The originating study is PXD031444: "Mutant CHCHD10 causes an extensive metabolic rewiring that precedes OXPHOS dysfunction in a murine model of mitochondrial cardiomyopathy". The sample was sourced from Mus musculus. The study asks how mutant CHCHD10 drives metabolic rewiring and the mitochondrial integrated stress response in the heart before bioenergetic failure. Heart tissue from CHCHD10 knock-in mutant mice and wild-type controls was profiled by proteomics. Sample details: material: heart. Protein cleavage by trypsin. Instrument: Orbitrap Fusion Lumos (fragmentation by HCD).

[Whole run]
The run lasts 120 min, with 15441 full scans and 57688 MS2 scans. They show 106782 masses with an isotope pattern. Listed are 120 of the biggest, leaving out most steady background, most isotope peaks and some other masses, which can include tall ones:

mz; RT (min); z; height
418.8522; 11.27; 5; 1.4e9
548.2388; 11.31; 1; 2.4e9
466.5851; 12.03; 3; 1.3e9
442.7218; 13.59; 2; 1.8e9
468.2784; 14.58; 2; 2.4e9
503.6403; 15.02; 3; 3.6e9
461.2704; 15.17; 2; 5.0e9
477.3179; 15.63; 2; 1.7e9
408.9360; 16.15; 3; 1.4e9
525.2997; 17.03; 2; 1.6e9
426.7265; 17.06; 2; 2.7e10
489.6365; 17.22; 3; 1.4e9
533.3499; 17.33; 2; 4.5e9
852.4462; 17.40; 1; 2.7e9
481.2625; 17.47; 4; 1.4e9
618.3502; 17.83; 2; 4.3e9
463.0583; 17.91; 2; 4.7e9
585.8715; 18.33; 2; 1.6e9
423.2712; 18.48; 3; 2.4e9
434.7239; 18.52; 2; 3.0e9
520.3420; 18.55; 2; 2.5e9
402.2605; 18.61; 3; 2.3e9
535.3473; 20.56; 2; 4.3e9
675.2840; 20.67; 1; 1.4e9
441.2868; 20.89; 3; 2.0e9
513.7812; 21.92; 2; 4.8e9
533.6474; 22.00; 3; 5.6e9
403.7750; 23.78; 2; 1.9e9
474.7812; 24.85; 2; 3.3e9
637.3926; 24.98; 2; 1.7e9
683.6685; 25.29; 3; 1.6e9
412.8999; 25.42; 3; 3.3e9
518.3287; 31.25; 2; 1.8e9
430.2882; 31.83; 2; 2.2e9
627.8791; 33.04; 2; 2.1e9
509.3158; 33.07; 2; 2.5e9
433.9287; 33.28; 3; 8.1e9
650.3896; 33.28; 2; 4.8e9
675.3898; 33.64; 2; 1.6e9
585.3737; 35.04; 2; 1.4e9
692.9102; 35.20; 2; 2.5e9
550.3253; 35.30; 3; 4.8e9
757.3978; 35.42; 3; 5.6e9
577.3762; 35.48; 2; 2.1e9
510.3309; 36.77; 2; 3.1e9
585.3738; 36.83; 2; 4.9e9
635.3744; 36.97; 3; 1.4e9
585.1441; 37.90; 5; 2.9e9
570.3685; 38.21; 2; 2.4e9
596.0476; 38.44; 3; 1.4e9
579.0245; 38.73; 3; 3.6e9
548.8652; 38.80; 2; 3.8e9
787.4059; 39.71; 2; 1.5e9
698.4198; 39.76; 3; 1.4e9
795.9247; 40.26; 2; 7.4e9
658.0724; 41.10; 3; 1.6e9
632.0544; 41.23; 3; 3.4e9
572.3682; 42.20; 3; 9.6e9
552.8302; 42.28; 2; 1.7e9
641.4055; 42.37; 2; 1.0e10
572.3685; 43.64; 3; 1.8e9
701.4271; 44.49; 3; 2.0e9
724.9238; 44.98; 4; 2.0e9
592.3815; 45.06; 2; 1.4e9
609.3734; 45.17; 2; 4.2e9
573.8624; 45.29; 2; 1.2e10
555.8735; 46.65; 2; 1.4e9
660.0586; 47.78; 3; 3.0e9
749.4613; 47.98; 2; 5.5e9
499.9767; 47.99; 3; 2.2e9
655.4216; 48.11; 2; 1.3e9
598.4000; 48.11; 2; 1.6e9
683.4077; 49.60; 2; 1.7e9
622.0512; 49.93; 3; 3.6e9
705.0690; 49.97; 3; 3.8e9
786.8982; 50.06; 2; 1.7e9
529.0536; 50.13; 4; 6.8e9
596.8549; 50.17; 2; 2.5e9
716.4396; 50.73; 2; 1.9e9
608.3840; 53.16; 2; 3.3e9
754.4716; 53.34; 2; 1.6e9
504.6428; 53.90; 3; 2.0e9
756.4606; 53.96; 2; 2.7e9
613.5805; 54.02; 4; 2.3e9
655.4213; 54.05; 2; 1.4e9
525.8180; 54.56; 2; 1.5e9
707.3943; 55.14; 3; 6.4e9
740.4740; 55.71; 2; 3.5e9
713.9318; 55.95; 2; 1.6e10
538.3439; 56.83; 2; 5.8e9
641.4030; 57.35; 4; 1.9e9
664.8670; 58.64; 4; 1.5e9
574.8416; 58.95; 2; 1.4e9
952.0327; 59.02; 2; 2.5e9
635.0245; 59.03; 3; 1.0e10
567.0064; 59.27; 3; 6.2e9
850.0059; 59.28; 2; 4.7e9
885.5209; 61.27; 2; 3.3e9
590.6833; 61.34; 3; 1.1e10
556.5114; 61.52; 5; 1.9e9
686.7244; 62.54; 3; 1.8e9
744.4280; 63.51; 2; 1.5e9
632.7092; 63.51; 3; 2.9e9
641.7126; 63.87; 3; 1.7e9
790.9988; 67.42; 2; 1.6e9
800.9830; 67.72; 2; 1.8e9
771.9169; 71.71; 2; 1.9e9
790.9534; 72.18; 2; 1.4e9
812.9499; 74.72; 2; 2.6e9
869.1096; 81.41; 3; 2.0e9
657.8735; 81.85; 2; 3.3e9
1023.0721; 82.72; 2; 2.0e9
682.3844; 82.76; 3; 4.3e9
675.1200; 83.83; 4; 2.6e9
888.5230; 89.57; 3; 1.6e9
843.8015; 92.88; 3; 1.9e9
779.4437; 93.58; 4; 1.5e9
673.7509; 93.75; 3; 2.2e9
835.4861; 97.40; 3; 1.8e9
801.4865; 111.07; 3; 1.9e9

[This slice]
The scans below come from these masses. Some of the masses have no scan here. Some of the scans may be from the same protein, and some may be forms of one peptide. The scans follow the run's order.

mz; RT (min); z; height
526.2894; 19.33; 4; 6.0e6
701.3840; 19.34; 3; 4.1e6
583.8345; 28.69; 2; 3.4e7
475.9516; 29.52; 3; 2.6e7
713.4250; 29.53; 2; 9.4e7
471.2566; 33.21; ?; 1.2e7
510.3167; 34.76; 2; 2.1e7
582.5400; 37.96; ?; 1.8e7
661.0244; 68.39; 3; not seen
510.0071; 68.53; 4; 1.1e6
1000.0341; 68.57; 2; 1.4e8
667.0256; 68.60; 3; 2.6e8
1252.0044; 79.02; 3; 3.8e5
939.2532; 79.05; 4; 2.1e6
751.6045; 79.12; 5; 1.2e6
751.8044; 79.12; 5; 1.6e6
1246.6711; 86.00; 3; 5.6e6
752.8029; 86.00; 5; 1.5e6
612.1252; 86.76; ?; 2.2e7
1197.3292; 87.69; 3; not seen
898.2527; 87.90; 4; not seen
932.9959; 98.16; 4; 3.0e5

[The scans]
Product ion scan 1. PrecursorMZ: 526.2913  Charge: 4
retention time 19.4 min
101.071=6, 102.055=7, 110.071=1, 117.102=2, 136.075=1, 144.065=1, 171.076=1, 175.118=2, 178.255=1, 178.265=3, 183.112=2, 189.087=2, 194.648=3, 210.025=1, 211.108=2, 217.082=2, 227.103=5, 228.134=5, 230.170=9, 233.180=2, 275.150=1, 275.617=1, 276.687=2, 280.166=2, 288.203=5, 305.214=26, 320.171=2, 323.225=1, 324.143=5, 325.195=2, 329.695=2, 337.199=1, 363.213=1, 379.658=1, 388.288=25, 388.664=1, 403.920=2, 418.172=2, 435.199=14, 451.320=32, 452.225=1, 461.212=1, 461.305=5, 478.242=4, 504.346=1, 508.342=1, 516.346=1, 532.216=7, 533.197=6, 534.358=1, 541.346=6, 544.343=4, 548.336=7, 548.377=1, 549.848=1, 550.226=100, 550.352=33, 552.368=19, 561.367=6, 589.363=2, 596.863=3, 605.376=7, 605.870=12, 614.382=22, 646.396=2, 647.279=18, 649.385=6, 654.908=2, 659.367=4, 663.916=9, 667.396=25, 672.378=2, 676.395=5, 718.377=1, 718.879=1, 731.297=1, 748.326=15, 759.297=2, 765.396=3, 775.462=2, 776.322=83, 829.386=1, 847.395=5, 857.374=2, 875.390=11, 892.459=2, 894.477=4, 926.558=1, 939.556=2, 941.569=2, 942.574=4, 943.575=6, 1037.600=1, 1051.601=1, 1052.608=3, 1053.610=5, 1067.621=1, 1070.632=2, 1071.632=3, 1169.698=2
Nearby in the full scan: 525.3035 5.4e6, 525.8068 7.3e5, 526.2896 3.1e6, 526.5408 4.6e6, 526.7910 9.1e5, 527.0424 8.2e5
Annotated peaks: 451.320 is y1, 552.368 is y2, 276.687 is y2++, 667.396 is y3, 550.352 is y4++, 614.382 is y5++, 663.916 is y6++, 320.171 is b2, 435.199 is b3, 550.226 is b4, 275.617 is b4++, 647.279 is b5, 324.143 is b5++, 776.322 is b6, 388.664 is b6++, 875.390 is b7, 718.377 is b9++, 534.358 is y2-H2O, 649.385 is y3-H2O, 325.195 is y3-H2O++, 541.346 is y4-H2O++, 605.376 is y5-H2O++, 605.870 is y5-NH3++, 654.908 is y6-H2O++, 418.172 is b3-NH3, 532.216 is b4-H2O, 533.197 is b4-NH3, 759.297 is b6-NH3, 379.658 is b6-H2O++, 857.374 is b7-H2O, 748.326 is a6, 847.395 is a7, 189.087 is internal DT-CO, 217.082 is internal DT, 227.103 is internal PE, 228.134 is internal VQ, 548.336 is internal K[+304.2071]D, 561.367 is internal QK[+304.2071], 676.395 is internal QK[+304.2071]D, 775.462 is internal VQK[+304.2071]D, 101.071 is imm. Q, 102.055 is imm. E, 136.075 is imm. Y, 305.214 is whole tag, 718.879 is b9++ isotope
Putative peptide: RYDDPEVQK[+304.2071]DTK[+304.2071] (99%)

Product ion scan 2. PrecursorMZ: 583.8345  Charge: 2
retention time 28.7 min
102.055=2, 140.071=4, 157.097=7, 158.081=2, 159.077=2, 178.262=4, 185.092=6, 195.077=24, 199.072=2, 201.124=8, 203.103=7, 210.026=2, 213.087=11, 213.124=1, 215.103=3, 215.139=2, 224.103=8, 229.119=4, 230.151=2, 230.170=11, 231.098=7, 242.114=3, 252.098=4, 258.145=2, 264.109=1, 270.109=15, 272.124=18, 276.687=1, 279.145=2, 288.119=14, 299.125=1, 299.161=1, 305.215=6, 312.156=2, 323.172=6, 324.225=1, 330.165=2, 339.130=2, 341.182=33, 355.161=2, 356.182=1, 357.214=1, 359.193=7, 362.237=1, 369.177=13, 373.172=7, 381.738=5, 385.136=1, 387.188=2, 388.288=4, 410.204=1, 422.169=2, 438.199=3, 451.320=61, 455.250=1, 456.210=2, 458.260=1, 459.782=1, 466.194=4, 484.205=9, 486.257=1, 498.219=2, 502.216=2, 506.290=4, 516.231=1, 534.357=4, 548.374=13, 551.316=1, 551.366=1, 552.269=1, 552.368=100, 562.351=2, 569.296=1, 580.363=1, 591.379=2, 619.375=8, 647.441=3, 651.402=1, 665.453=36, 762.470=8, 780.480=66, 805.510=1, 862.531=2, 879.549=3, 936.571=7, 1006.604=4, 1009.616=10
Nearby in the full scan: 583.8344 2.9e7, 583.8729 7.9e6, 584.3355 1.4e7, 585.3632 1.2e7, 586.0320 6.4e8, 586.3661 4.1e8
Annotated peaks: 451.320 is y1, 552.368 is y2, 665.453 is y3, 780.480 is y4, 879.549 is y5, 936.571 is y6, 231.098 is b2, 288.119 is b3, 387.188 is b4, 502.216 is b5, 534.357 is y2-H2O, 647.441 is y3-H2O, 762.470 is y4-H2O, 381.738 is y4-H2O++, 459.782 is y6-H2O++, 213.087 is b2-H2O, 270.109 is b3-H2O, 369.177 is b4-H2O, 484.205 is b5-H2O, 102.055 is a1, 203.103 is a2, 359.193 is a4, 157.097 is internal GV, 159.077 is internal TG, 201.124 is internal DL-CO, 215.103 is internal VD, 215.139 is internal LT, 229.119 is internal DL, 258.145 is internal TGV, 272.124 is internal GVD, 312.156 is internal DLT-H2O, 330.165 is internal DLT, 373.172 is internal TGVD, 305.215 is whole tag
Putative peptide: ETGVDLTK[+304.2071] (99%)

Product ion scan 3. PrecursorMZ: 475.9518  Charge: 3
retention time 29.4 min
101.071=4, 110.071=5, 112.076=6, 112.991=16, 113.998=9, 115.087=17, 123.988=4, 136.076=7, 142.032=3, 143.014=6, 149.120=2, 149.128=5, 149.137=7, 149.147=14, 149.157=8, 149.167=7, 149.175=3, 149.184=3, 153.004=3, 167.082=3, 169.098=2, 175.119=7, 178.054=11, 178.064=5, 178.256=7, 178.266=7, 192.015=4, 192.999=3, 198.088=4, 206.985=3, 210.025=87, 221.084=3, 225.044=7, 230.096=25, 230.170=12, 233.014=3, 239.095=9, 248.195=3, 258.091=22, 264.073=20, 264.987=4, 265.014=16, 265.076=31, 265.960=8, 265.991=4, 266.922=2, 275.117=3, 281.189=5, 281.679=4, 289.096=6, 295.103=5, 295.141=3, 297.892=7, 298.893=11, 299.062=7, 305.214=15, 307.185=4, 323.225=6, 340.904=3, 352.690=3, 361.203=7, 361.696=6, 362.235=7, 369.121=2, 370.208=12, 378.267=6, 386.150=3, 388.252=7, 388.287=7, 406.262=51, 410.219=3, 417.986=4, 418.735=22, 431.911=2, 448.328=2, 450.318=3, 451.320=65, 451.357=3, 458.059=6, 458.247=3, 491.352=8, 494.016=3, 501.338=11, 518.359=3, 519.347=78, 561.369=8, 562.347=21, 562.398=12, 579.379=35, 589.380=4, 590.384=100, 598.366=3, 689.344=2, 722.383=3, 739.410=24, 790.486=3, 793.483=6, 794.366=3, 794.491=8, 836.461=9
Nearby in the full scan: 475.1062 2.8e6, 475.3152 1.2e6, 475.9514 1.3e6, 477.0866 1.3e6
Annotated peaks: 451.320 is y1, 579.379 is y2, 739.410 is y3, 370.208 is y3++, 836.461 is y4, 418.735 is y4++, 406.262 is b1, 519.347 is b2, 590.384 is b3, 561.369 is y2-H2O, 562.347 is y2-NH3, 281.679 is y2-NH3++, 722.383 is y3-NH3, 361.696 is y3-NH3++, 410.219 is y4-NH3++, 501.338 is b2-H2O, 378.267 is a1, 491.352 is a2, 169.098 is internal AP, 230.096 is internal PC[+57.0215]-CO, 258.091 is internal PC[+57.0215], 289.096 is internal C[+57.0215]Q, 386.150 is internal PC[+57.0215]Q, 101.071 is imm. Q, 305.214 is whole tag
Putative peptide: [+304.2071]-TIAPC[+57.0215]QK[+304.2071] (99%)

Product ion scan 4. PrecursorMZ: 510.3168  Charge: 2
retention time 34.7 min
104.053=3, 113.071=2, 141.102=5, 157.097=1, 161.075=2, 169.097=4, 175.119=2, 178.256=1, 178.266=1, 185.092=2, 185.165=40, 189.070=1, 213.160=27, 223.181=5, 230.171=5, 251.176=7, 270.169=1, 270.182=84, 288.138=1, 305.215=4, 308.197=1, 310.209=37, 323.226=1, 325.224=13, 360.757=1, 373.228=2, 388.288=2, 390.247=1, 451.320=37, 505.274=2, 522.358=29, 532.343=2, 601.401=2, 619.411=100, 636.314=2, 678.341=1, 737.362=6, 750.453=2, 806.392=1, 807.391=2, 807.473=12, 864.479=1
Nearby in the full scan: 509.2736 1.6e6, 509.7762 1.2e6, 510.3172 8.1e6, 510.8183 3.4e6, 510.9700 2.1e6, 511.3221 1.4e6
Annotated peaks: 451.320 is y1, 522.358 is y2, 619.411 is y3, 750.453 is y4, 807.473 is y5, 213.160 is b2, 270.182 is b3, 601.401 is y3-H2O, 185.165 is a2, 141.102 is internal PA-CO, 157.097 is internal VG, 161.075 is internal GM-CO, 169.097 is internal PA, 189.070 is internal GM, 288.138 is internal VGM, 104.053 is imm. M, 305.215 is whole tag
Putative peptide: LVGMPAK[+304.2071] (98%)

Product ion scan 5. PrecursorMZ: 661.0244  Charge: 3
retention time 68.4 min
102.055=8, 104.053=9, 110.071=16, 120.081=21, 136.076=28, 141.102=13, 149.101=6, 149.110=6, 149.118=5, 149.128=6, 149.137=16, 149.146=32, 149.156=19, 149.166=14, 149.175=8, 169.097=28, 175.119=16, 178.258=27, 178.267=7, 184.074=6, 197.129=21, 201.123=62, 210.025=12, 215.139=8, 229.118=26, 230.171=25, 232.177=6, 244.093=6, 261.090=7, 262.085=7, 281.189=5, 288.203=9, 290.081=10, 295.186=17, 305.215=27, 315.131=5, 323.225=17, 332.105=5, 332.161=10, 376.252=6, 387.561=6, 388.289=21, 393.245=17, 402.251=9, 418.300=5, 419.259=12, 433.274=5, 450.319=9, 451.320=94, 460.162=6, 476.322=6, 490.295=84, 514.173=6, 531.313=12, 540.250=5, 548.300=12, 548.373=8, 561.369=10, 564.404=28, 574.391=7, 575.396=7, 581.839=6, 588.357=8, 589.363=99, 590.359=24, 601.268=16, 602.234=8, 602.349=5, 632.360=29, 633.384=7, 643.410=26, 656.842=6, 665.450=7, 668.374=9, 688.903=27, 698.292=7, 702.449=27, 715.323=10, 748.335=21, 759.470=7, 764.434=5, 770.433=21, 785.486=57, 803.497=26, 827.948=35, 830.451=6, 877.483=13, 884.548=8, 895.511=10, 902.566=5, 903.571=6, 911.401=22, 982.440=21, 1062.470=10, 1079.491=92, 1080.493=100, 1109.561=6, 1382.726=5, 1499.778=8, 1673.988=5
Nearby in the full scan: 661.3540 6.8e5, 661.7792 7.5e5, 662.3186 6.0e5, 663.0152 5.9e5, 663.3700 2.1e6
Annotated peaks: 175.119 is y1, 601.268 is y5, 748.335 is y6, 911.401 is y7, 982.440 is y8, 1079.491 is y9, 540.250 is y9++, 419.259 is b1, 490.295 is b2, 589.363 is b3, 702.449 is b4, 803.497 is b5, 902.566 is b6, 1062.470 is y9-NH3, 785.486 is b5-H2O, 884.548 is b6-H2O, 561.369 is a3, 332.161 is internal PAY, 120.081 is imm. F, 136.076 is imm. Y, 305.215 is whole tag, 1080.493 is y9 isotope
Putative peptide: [+304.2071]-NAVITVPAYFND[-18.0106]SQR (55%); or [+304.2071]-NAVITVPAYFNDS[-18.0106]QR (30%); or something else (15%)
The peaks do not settle the modification site.

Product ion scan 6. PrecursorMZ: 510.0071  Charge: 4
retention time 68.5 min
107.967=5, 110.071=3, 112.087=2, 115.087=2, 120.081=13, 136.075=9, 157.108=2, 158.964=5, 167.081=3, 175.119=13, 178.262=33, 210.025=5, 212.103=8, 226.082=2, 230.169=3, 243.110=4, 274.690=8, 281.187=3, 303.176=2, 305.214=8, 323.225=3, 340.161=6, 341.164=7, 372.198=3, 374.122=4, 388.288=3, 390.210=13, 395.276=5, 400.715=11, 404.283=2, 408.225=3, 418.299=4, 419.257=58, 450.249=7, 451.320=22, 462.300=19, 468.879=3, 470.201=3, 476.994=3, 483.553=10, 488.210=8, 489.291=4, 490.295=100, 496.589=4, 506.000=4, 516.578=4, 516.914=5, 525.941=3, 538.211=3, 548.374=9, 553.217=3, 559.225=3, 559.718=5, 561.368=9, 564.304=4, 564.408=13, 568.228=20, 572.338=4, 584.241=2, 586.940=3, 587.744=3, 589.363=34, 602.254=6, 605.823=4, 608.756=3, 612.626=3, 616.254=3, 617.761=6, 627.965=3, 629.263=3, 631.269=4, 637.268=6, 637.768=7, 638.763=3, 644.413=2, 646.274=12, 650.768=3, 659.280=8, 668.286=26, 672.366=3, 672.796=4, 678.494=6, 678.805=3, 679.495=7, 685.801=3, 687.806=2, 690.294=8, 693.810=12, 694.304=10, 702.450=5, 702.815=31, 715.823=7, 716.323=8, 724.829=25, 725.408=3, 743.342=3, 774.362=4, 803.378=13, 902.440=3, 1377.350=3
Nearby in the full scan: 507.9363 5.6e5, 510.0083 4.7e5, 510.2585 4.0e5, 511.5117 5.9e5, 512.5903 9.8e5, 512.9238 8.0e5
Annotated peaks: 175.119 is y1, 303.176 is y2, 390.210 is y3, 568.228 is y9++, 617.761 is y10++, 668.286 is y11++, 724.829 is y12++, 774.362 is y13++, 419.257 is b1, 490.295 is b2, 589.363 is b3, 702.450 is b4, 157.108 is y1-H2O, 372.198 is y3-H2O, 559.225 is y9-H2O++, 559.718 is y9-NH3++, 608.756 is y10-H2O++, 659.280 is y11-H2O++, 715.823 is y12-H2O++, 572.338 is b3-NH3, 462.300 is a2, 561.368 is a3, 112.087 is imm. R-NH3, 120.081 is imm. F, 136.075 is imm. Y, 305.214 is whole tag, 716.323 is y12-H2O++ isotope
Putative peptide: [+304.2071]-NAVITVPAYFNDSQR plus a calcium ion in place of two protons (+37.947 Da), site not determined (90%)

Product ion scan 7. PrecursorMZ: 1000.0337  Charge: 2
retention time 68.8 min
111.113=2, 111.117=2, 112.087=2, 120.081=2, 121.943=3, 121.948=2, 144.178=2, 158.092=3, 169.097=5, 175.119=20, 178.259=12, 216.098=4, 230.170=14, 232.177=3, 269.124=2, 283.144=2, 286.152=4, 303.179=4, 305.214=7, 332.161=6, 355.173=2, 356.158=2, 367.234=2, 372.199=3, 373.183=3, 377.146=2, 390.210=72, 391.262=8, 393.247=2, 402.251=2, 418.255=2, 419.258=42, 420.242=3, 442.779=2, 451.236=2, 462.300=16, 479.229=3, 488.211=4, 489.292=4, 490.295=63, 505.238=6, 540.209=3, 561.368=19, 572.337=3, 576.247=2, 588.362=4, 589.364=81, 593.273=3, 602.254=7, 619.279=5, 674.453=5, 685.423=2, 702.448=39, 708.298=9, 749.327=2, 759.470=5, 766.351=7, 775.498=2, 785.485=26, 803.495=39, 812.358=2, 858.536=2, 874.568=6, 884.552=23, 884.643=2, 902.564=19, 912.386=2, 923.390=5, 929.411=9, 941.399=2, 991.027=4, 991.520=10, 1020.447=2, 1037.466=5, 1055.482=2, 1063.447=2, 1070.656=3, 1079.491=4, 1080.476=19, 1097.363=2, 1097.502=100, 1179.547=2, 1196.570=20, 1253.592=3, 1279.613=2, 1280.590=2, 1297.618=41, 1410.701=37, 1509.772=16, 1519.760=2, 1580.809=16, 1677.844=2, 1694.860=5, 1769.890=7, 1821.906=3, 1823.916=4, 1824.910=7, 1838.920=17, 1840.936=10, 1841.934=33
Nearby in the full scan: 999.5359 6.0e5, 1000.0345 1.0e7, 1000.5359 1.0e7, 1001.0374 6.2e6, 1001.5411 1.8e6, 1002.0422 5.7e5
Compared with scan 6, this peptide measures about 37.95 Da lighter. Recurring here: scan 6's b1, b2, b3, b4, y1, y2 and y3.
Annotated peaks: 175.119 is y1, 303.179 is y2, 390.210 is y3, 505.238 is y4, 619.279 is y5, 766.351 is y6, 929.411 is y7, 1097.502 is y9, 1196.570 is y10, 1297.618 is y11, 1410.701 is y12, 1509.772 is y13, 1580.809 is y14, 419.258 is b1, 490.295 is b2, 589.364 is b3, 702.448 is b4, 803.495 is b5, 902.564 is b6, 1070.656 is b8, 158.092 is y1-NH3, 286.152 is y2-NH3, 372.199 is y3-H2O, 373.183 is y3-NH3, 488.211 is y4-NH3, 602.254 is y5-NH3, 749.327 is y6-NH3, 912.386 is y7-NH3, 1079.491 is y9-H2O, 1080.476 is y9-NH3, 1179.547 is y10-NH3, 1279.613 is y11-H2O, 1280.590 is y11-NH3, 572.337 is b3-NH3, 685.423 is b4-NH3, 785.485 is b5-H2O, 884.552 is b6-H2O, 391.262 is a1, 462.300 is a2, 561.368 is a3, 674.453 is a4, 775.498 is a5, 874.568 is a6, 991.027 is precursor-H2O++, 991.520 is precursor-NH3++, 169.097 is internal PA, 216.098 is internal SQ, 332.161 is internal PAY, 377.146 is internal FND, 479.229 is internal PAYF, 540.209 is internal YFND, 593.273 is internal PAYFN, 708.298 is internal PAYFND, 112.087 is imm. R-NH3, 120.081 is imm. F, 305.214 is whole tag
Putative peptide: [+304.2071]-NAVITVPAYFNDSQR (99%)

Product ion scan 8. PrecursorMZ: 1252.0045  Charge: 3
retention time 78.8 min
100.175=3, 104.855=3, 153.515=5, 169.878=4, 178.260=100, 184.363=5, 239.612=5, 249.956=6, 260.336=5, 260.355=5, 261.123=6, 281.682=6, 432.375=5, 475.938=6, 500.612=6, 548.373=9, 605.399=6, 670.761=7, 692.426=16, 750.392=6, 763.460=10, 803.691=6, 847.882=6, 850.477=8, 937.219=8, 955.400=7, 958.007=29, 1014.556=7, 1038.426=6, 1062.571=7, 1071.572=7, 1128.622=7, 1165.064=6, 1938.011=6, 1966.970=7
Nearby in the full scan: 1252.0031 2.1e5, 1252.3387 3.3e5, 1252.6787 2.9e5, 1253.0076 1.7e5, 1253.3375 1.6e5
Annotated peaks: 548.373 is y2, 605.399 is y3, 692.426 is y4, 763.460 is y5, 750.392 is y11++, 958.007 is b12++, 1014.556 is b13++, 1071.572 is b14++, 1062.571 is b14-H2O++
Putative peptide: [+304.2071]-AK[+304.2071]C[+57.0215]ELSSSVQTDINLPYLTM[+15.9949]DASGPK[+304.2071] (90%)

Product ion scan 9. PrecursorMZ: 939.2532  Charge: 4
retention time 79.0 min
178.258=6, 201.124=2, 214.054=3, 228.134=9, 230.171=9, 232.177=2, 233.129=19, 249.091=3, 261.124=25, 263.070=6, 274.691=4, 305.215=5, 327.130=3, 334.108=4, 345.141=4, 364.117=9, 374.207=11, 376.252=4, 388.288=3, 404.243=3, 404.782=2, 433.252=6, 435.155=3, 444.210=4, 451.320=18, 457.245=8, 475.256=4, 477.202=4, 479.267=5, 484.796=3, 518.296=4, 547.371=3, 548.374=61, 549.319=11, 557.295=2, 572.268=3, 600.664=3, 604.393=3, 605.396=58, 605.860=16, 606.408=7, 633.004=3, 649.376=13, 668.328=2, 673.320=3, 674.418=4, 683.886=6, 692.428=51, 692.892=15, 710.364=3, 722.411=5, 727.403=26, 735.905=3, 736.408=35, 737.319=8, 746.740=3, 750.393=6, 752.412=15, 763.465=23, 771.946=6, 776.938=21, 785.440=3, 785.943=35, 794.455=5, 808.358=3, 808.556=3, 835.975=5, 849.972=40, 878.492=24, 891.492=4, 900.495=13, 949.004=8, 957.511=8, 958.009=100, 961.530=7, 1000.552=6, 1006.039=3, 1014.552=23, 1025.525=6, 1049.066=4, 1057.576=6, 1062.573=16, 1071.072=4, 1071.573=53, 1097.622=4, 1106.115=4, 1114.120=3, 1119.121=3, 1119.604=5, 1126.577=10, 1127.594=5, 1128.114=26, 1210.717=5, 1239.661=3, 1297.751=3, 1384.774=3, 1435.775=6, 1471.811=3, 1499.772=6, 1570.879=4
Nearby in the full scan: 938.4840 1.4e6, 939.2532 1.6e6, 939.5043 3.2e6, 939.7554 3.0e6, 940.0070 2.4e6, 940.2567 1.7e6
Same neutral mass as scan 8, at another charge and at about the same time. The peaks in common include that scan's b12++, b13++, b14++, y2, y3, y4, y5 and y11++.
Annotated peaks: 451.320 is y1, 548.374 is y2, 274.691 is y2++, 605.396 is y3, 692.428 is y4, 763.465 is y5, 878.492 is y6, 1025.525 is y7, 1126.577 is y8, 1239.661 is y9, 1499.772 is y11, 750.393 is y11++, 376.252 is b1, 808.556 is b2, 404.782 is b2++, 484.796 is b3++, 1097.622 is b4, 549.319 is b4++, 1210.717 is b5, 605.860 is b5++, 1297.751 is b6, 649.376 is b6++, 1384.774 is b7, 692.892 is b7++, 1471.811 is b8, 736.408 is b8++, 1570.879 is b9, 785.943 is b9++, 849.972 is b10++, 900.495 is b11++, 958.009 is b12++, 1014.552 is b13++, 1071.573 is b14++, 1128.114 is b15++, 674.418 is y4-H2O, 961.530 is y7-CH4SO, 1435.775 is y11-CH4SO, 683.886 is b7-H2O++, 727.403 is b8-H2O++, 776.938 is b9-H2O++, 891.492 is b11-H2O++, 949.004 is b12-H2O++, 1006.039 is b13-NH3++, 1062.573 is b14-H2O++, 1119.121 is b15-H2O++, 1119.604 is b15-NH3++, 201.124 is internal LS, 228.134 is internal VQ, 233.129 is internal PY-CO, 249.091 is internal TM[+15.9949], 261.124 is internal PY, 263.070 is internal M[+15.9949]D, 327.130 is internal QTD-H2O, 334.108 is internal M[+15.9949]DA, 345.141 is internal QTD, 364.117 is internal TM[+15.9949]D, 374.207 is internal LPY, 435.155 is internal TM[+15.9949]DA, 444.210 is internal VQTD, 475.256 is internal PYLT, 477.202 is internal LTM[+15.9949]D, 737.319 is internal PYLTM[+15.9949]D, 305.215 is whole tag
Putative peptide: [+304.2071]-AK[+304.2071]C[+57.0215]ELSSSVQTDINLPYLTM[+15.9949]DASGPK[+304.2071] (99%)

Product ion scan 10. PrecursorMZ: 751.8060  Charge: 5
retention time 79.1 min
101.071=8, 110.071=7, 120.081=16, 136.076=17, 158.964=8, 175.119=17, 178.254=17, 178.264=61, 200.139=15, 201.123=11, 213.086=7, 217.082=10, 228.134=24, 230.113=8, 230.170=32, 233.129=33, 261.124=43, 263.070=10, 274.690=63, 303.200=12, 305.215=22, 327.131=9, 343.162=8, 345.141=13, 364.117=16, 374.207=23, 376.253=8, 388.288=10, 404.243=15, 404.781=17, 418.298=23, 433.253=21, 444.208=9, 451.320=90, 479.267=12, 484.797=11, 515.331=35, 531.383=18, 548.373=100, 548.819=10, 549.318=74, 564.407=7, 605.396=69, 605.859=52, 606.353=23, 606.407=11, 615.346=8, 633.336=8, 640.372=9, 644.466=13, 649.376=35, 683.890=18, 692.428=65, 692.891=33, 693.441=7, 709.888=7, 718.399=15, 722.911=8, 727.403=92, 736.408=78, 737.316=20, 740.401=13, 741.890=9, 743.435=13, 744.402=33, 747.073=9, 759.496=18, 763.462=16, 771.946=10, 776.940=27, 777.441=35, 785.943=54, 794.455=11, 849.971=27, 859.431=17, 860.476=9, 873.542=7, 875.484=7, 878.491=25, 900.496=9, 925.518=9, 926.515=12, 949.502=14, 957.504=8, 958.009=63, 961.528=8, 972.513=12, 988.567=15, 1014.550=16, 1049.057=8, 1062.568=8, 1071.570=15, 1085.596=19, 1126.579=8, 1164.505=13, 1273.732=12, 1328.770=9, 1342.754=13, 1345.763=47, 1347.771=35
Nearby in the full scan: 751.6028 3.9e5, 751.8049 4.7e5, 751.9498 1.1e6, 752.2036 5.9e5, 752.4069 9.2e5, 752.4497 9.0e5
Annotated peaks: 451.320 is y1, 548.373 is y2, 274.690 is y2++, 605.396 is y3, 303.200 is y3++, 692.428 is y4, 763.462 is y5, 878.491 is y6, 1126.579 is y8, 376.253 is b1, 404.781 is b2++, 484.797 is b3++, 549.318 is b4++, 605.859 is b5++, 649.376 is b6++, 692.891 is b7++, 736.408 is b8++, 785.943 is b9++, 849.971 is b10++, 900.496 is b11++, 958.009 is b12++, 1014.550 is b13++, 1071.570 is b14++, 860.476 is y6-H2O, 961.528 is y7-CH4SO, 640.372 is b6-H2O++, 683.890 is b7-H2O++, 727.403 is b8-H2O++, 776.940 is b9-H2O++, 949.502 is b12-NH3++, 1062.568 is b14-H2O++, 200.139 is internal VQ-CO, 201.123 is internal LS, 217.082 is internal TD, 228.134 is internal VQ, 230.113 is internal QT, 233.129 is internal PY-CO, 261.124 is internal PY, 263.070 is internal M[+15.9949]D, 327.131 is internal QTD-H2O, 343.162 is internal DIN, 345.141 is internal QTD, 364.117 is internal TM[+15.9949]D, 374.207 is internal LPY, 444.208 is internal VQTD, 737.316 is internal PYLTM[+15.9949]D, 101.071 is imm. Q, 136.076 is imm. Y, 305.215 is whole tag, 777.441 is b9-H2O++ isotope
Putative peptide: [+304.2071]-AK[+304.2071]C[+57.0215]ELSSSVQTDINLPYLTM[+15.9949]DASGPK[+304.2071] with an M+1 precursor (98%)

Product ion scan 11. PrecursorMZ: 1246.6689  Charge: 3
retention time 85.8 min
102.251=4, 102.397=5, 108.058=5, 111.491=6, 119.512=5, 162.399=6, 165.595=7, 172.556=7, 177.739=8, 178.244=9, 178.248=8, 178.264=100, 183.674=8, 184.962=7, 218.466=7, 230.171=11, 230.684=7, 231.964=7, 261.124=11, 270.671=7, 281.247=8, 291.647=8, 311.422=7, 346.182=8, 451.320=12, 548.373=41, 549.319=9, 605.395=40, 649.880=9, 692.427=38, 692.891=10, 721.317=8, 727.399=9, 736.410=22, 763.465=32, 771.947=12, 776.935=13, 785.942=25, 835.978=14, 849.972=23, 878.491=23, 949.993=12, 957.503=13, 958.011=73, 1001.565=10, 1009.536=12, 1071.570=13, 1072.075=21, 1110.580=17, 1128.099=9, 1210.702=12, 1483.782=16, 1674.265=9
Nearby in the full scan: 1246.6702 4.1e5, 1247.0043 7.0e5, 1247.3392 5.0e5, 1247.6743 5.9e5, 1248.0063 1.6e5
Compared with scan 9, the neutral mass is about 16.00 Da lighter. Recurring here: that scan's b12++, b14++, y1, y2, y3, y4, y5 and y6. Moved by the same mass: that scan's y7 to 1009.536, y8 to 1110.580, y11 to 1483.782.
Annotated peaks: 451.320 is y1, 548.373 is y2, 605.395 is y3, 692.427 is y4, 763.465 is y5, 878.491 is y6, 1009.536 is y7, 1110.580 is y8, 1483.782 is y11, 549.319 is b4++, 1210.702 is b5, 692.891 is b7++, 736.410 is b8++, 785.942 is b9++, 849.972 is b10++, 958.011 is b12++, 1071.570 is b14++, 727.399 is b8-H2O++, 776.935 is b9-H2O++, 261.124 is internal PY, 346.182 is internal LTM, 1072.075 is b14++ isotope
Putative peptide: [+304.2071]-AK[+304.2071]C[+57.0215]ELSSSVQTDINLPYLTMDASGPK[+304.2071] (99%)

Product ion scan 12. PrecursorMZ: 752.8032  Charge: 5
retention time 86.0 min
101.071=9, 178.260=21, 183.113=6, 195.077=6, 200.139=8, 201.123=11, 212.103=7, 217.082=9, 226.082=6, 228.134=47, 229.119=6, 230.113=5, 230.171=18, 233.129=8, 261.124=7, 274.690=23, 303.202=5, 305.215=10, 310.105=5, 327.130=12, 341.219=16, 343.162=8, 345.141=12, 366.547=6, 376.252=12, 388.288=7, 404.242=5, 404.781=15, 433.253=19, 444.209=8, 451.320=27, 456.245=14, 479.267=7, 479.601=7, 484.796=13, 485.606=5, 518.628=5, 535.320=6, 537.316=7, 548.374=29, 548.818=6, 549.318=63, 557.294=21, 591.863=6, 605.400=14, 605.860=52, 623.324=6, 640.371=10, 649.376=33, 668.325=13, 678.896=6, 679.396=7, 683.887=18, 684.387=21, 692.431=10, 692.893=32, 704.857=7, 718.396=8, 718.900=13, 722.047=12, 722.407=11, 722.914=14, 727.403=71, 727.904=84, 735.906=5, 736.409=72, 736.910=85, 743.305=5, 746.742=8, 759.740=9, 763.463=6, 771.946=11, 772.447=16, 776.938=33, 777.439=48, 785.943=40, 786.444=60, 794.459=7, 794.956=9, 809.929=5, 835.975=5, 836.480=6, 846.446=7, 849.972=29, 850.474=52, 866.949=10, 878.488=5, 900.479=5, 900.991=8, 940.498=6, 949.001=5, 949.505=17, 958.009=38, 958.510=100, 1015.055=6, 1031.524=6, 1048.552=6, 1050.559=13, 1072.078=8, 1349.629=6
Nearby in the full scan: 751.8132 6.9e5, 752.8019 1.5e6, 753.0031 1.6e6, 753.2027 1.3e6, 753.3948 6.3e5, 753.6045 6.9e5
Compared with scan 11, this peptide measures about 21.99 Da heavier. The peaks in common include scan 11's b9++, b10++, b12++, y1, y2, y3, y4 and y5. Shifted by that mass: scan 11's y6 to 900.479, y7 to 1031.524.
Annotated peaks: 451.320 is y1, 548.374 is y2, 274.690 is y2++, 605.400 is y3, 303.202 is y3++, 692.431 is y4, 763.463 is y5, 900.479 is y6, 1031.524 is y7, 623.324 is y9++, 704.857 is y10++, 809.929 is y12++, 866.949 is y13++, 376.252 is b1, 404.781 is b2++, 484.796 is b3++, 549.318 is b4++, 605.860 is b5++, 649.376 is b6++, 692.893 is b7++, 736.409 is b8++, 785.943 is b9++, 849.972 is b10++, 958.009 is b12++, 640.371 is b6-H2O++, 683.887 is b7-H2O++, 727.403 is b8-H2O++, 776.938 is b9-H2O++, 949.001 is b12-H2O++, 949.505 is b12-NH3++, 183.113 is internal LS-H2O, 200.139 is internal VQ-CO, 201.123 is internal LS, 212.103 is internal QT-H2O, 217.082 is internal TD, 228.134 is internal VQ, 229.119 is internal DI, 230.113 is internal QT, 233.129 is internal PY-CO, 261.124 is internal PY, 327.130 is internal QTD-H2O, 341.219 is internal INL, 343.162 is internal DIN, 345.141 is internal QTD, 444.209 is internal VQTD, 456.245 is internal DINL, 743.305 is internal PYLTMD[+21.9819], 101.071 is imm. Q, 305.215 is whole tag, 684.387 is b7-H2O++ isotope, 727.904 is b8-H2O++ isotope, 736.910 is b8++ isotope, 777.439 is b9-H2O++ isotope, 786.444 is b9++ isotope, 850.474 is b10++ isotope
Putative peptide: [+304.2071]-AK[+304.2071]C[+57.0215]ELSSSVQTDINLPYLTMDASGPK[+304.2071] with a sodium ion in place of a proton (+21.982 Da) (unlocalised) (90%)

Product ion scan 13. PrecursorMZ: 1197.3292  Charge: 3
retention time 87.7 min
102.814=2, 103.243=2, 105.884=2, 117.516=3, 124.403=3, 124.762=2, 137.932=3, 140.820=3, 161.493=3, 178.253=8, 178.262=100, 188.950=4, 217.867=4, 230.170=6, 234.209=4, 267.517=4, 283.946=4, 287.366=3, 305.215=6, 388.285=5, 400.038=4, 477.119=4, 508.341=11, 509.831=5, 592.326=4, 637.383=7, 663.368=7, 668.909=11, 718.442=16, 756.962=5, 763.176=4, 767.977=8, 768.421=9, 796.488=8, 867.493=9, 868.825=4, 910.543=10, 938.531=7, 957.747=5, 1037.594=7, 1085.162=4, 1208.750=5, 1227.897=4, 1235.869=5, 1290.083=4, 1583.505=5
Annotated peaks: 508.341 is y2, 637.383 is y3, 768.421 is y4, 867.493 is y5, 938.531 is y6, 1037.594 is y7, 592.326 is b3, 663.368 is b4, 1208.750 is b6, 668.909 is b8++, 718.442 is b9++, 767.977 is b10++, 796.488 is b11++, 910.543 is b13++, 305.215 is whole tag
Putative peptide: [+304.2071]-ASEAIK[+304.2071]GAVVGIDLGTTNSC[+57.0215]VAVMEGK[+304.2071] (99%)

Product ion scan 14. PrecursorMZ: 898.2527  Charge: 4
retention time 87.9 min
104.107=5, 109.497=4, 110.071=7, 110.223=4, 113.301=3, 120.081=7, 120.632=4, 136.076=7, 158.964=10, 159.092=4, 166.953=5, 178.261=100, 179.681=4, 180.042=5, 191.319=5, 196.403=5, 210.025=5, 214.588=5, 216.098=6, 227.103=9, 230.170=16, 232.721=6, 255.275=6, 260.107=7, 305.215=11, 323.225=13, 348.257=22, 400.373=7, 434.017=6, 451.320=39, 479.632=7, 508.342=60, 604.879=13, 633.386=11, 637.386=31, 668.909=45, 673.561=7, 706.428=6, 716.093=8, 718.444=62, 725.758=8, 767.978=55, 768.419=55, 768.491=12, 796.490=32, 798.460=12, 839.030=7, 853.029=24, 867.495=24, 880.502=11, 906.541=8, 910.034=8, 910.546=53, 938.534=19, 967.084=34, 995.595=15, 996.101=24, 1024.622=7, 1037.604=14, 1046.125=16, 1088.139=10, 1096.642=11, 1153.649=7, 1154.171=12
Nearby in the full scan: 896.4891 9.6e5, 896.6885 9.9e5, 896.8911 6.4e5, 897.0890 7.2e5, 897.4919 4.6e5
The same neutral mass as scan 13, at another charge and at about the same time. The peaks in common include scan 13's b11++, b13++, y2, y3, y4, y5, y6 and y7.
Annotated peaks: 451.320 is y1, 508.342 is y2, 637.386 is y3, 768.419 is y4, 867.495 is y5, 938.534 is y6, 1037.604 is y7, 604.879 is b6++, 633.386 is b7++, 668.909 is b8++, 718.444 is b9++, 767.978 is b10++, 796.490 is b11++, 853.029 is b12++, 910.546 is b13++, 967.084 is b14++, 995.595 is b15++, 1046.125 is b16++, 1096.642 is b17++, 1088.139 is b17-NH3++, 348.257 is a1, 216.098 is internal TN, 260.107 is internal C[+57.0215]V, 305.215 is whole tag, 996.101 is b15++ isotope
Putative peptide: [+304.2071]-ASEAIK[+304.2071]GAVVGIDLGTTNSC[+57.0215]VAVMEGK[+304.2071] (99%)

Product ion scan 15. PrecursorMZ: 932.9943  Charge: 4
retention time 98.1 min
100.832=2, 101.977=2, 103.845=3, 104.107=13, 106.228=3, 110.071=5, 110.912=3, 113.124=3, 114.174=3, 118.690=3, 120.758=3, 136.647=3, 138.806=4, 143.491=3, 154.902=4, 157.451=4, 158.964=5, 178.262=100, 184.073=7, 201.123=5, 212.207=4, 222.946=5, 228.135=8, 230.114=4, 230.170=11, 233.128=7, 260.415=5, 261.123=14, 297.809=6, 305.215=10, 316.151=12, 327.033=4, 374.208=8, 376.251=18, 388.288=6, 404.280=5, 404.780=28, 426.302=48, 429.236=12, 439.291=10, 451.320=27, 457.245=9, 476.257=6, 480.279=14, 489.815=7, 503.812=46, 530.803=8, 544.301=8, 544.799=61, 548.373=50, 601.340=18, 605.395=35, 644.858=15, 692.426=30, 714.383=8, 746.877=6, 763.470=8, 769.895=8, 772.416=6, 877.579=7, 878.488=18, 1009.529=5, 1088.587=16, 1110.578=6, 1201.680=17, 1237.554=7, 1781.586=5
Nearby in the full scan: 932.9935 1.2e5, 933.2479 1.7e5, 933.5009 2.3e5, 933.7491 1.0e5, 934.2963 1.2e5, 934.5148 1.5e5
Against scan 11, this peptide measures about 9.04 Da lighter. Shared peaks include scan 11's y1, y2, y3, y4, y5, y6, y7 and y8. Shifted by that mass, divided by the ion's charge: scan 11's b4++ to 544.799, b5 to 1201.680.
Annotated peaks: 451.320 is y1, 548.373 is y2, 605.395 is y3, 692.426 is y4, 763.470 is y5, 878.488 is y6, 1009.529 is y7, 1110.578 is y8, 376.251 is b1, 404.780 is b2++, 480.279 is b3++, 1088.587 is b4, 544.799 is b4++, 1201.680 is b5, 601.340 is b5++, 644.858 is b6++, 772.416 is b9-H2O++, 201.123 is internal LS, 228.135 is internal VQ, 230.114 is internal QT, 233.128 is internal PY-CO, 261.123 is internal PY, 374.208 is internal LPY, 305.215 is whole tag
Putative peptide: [+304.2071]-AK[+304.2071]C[+47.9847]ELSSSVQTDINLPYLTMDASGPK[+304.2071] (90%)

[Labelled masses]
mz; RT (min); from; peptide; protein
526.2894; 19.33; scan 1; RYDDPEVQK[+304.2071]DTK[+304.2071]; Hspa9
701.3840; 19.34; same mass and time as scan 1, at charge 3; RYDDPEVQK[+304.2071]DTK[+304.2071]; Hspa9
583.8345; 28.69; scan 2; ETGVDLTK[+304.2071]; Hspa9
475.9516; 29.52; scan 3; [+304.2071]-TIAPC[+57.0215]QK[+304.2071]; Hspa9
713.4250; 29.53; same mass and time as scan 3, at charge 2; [+304.2071]-TIAPC[+57.0215]QK[+304.2071]; Hspa9
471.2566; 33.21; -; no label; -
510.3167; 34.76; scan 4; LVGMPAK[+304.2071]; Hspa9
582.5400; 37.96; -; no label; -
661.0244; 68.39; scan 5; [+304.2071]-NAVITVPAYFND[-18.0106]SQR (site uncertain); Hspa9 (or a close relative)
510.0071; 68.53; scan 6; [+304.2071]-NAVITVPAYFNDSQR + a calcium ion in place of two protons (+37.947 Da) (site open); Hspa9 (or a close relative)
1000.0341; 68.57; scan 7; [+304.2071]-NAVITVPAYFNDSQR; Hspa9 (or a close relative)
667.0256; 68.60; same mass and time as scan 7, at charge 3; [+304.2071]-NAVITVPAYFNDSQR; Hspa9 (or a close relative)
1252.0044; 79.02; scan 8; [+304.2071]-AK[+304.2071]C[+57.0215]ELSSSVQTDINLPYLTM[+15.9949]DASGPK[+304.2071]; Hspa9
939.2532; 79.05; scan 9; [+304.2071]-AK[+304.2071]C[+57.0215]ELSSSVQTDINLPYLTM[+15.9949]DASGPK[+304.2071]; Hspa9
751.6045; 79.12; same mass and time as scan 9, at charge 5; [+304.2071]-AK[+304.2071]C[+57.0215]ELSSSVQTDINLPYLTM[+15.9949]DASGPK[+304.2071]; Hspa9
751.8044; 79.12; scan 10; [+304.2071]-AK[+304.2071]C[+57.0215]ELSSSVQTDINLPYLTM[+15.9949]DASGPK[+304.2071] with an M+1 precursor; Hspa9
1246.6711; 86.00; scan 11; [+304.2071]-AK[+304.2071]C[+57.0215]ELSSSVQTDINLPYLTMDASGPK[+304.2071]; Hspa9
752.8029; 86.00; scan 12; [+304.2071]-AK[+304.2071]C[+57.0215]ELSSSVQTDINLPYLTMDASGPK[+304.2071] + a sodium ion in place of a proton (+21.982 Da) (site open); Hspa9
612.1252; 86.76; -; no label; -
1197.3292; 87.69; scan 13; [+304.2071]-ASEAIK[+304.2071]GAVVGIDLGTTNSC[+57.0215]VAVMEGK[+304.2071]; Hspa9
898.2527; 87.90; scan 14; [+304.2071]-ASEAIK[+304.2071]GAVVGIDLGTTNSC[+57.0215]VAVMEGK[+304.2071]; Hspa9
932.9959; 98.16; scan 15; [+304.2071]-AK[+304.2071]C[+47.9847]ELSSSVQTDINLPYLTMDASGPK[+304.2071]; Hspa9

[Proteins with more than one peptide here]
- Scans 1, 2, 3, 4, 5, 6, 7, 8, 9, 10, 11, 12, 13, 14 and 15: 7 peptides of Stress-70 protein, mitochondrial (Hspa9, P38647). These scans cover residues 47-73, 100-106, 127-138, 188-202, 293-300, 315-340 and 362-368 of its 679 residues. 1 of the peptides could also come from a close relative.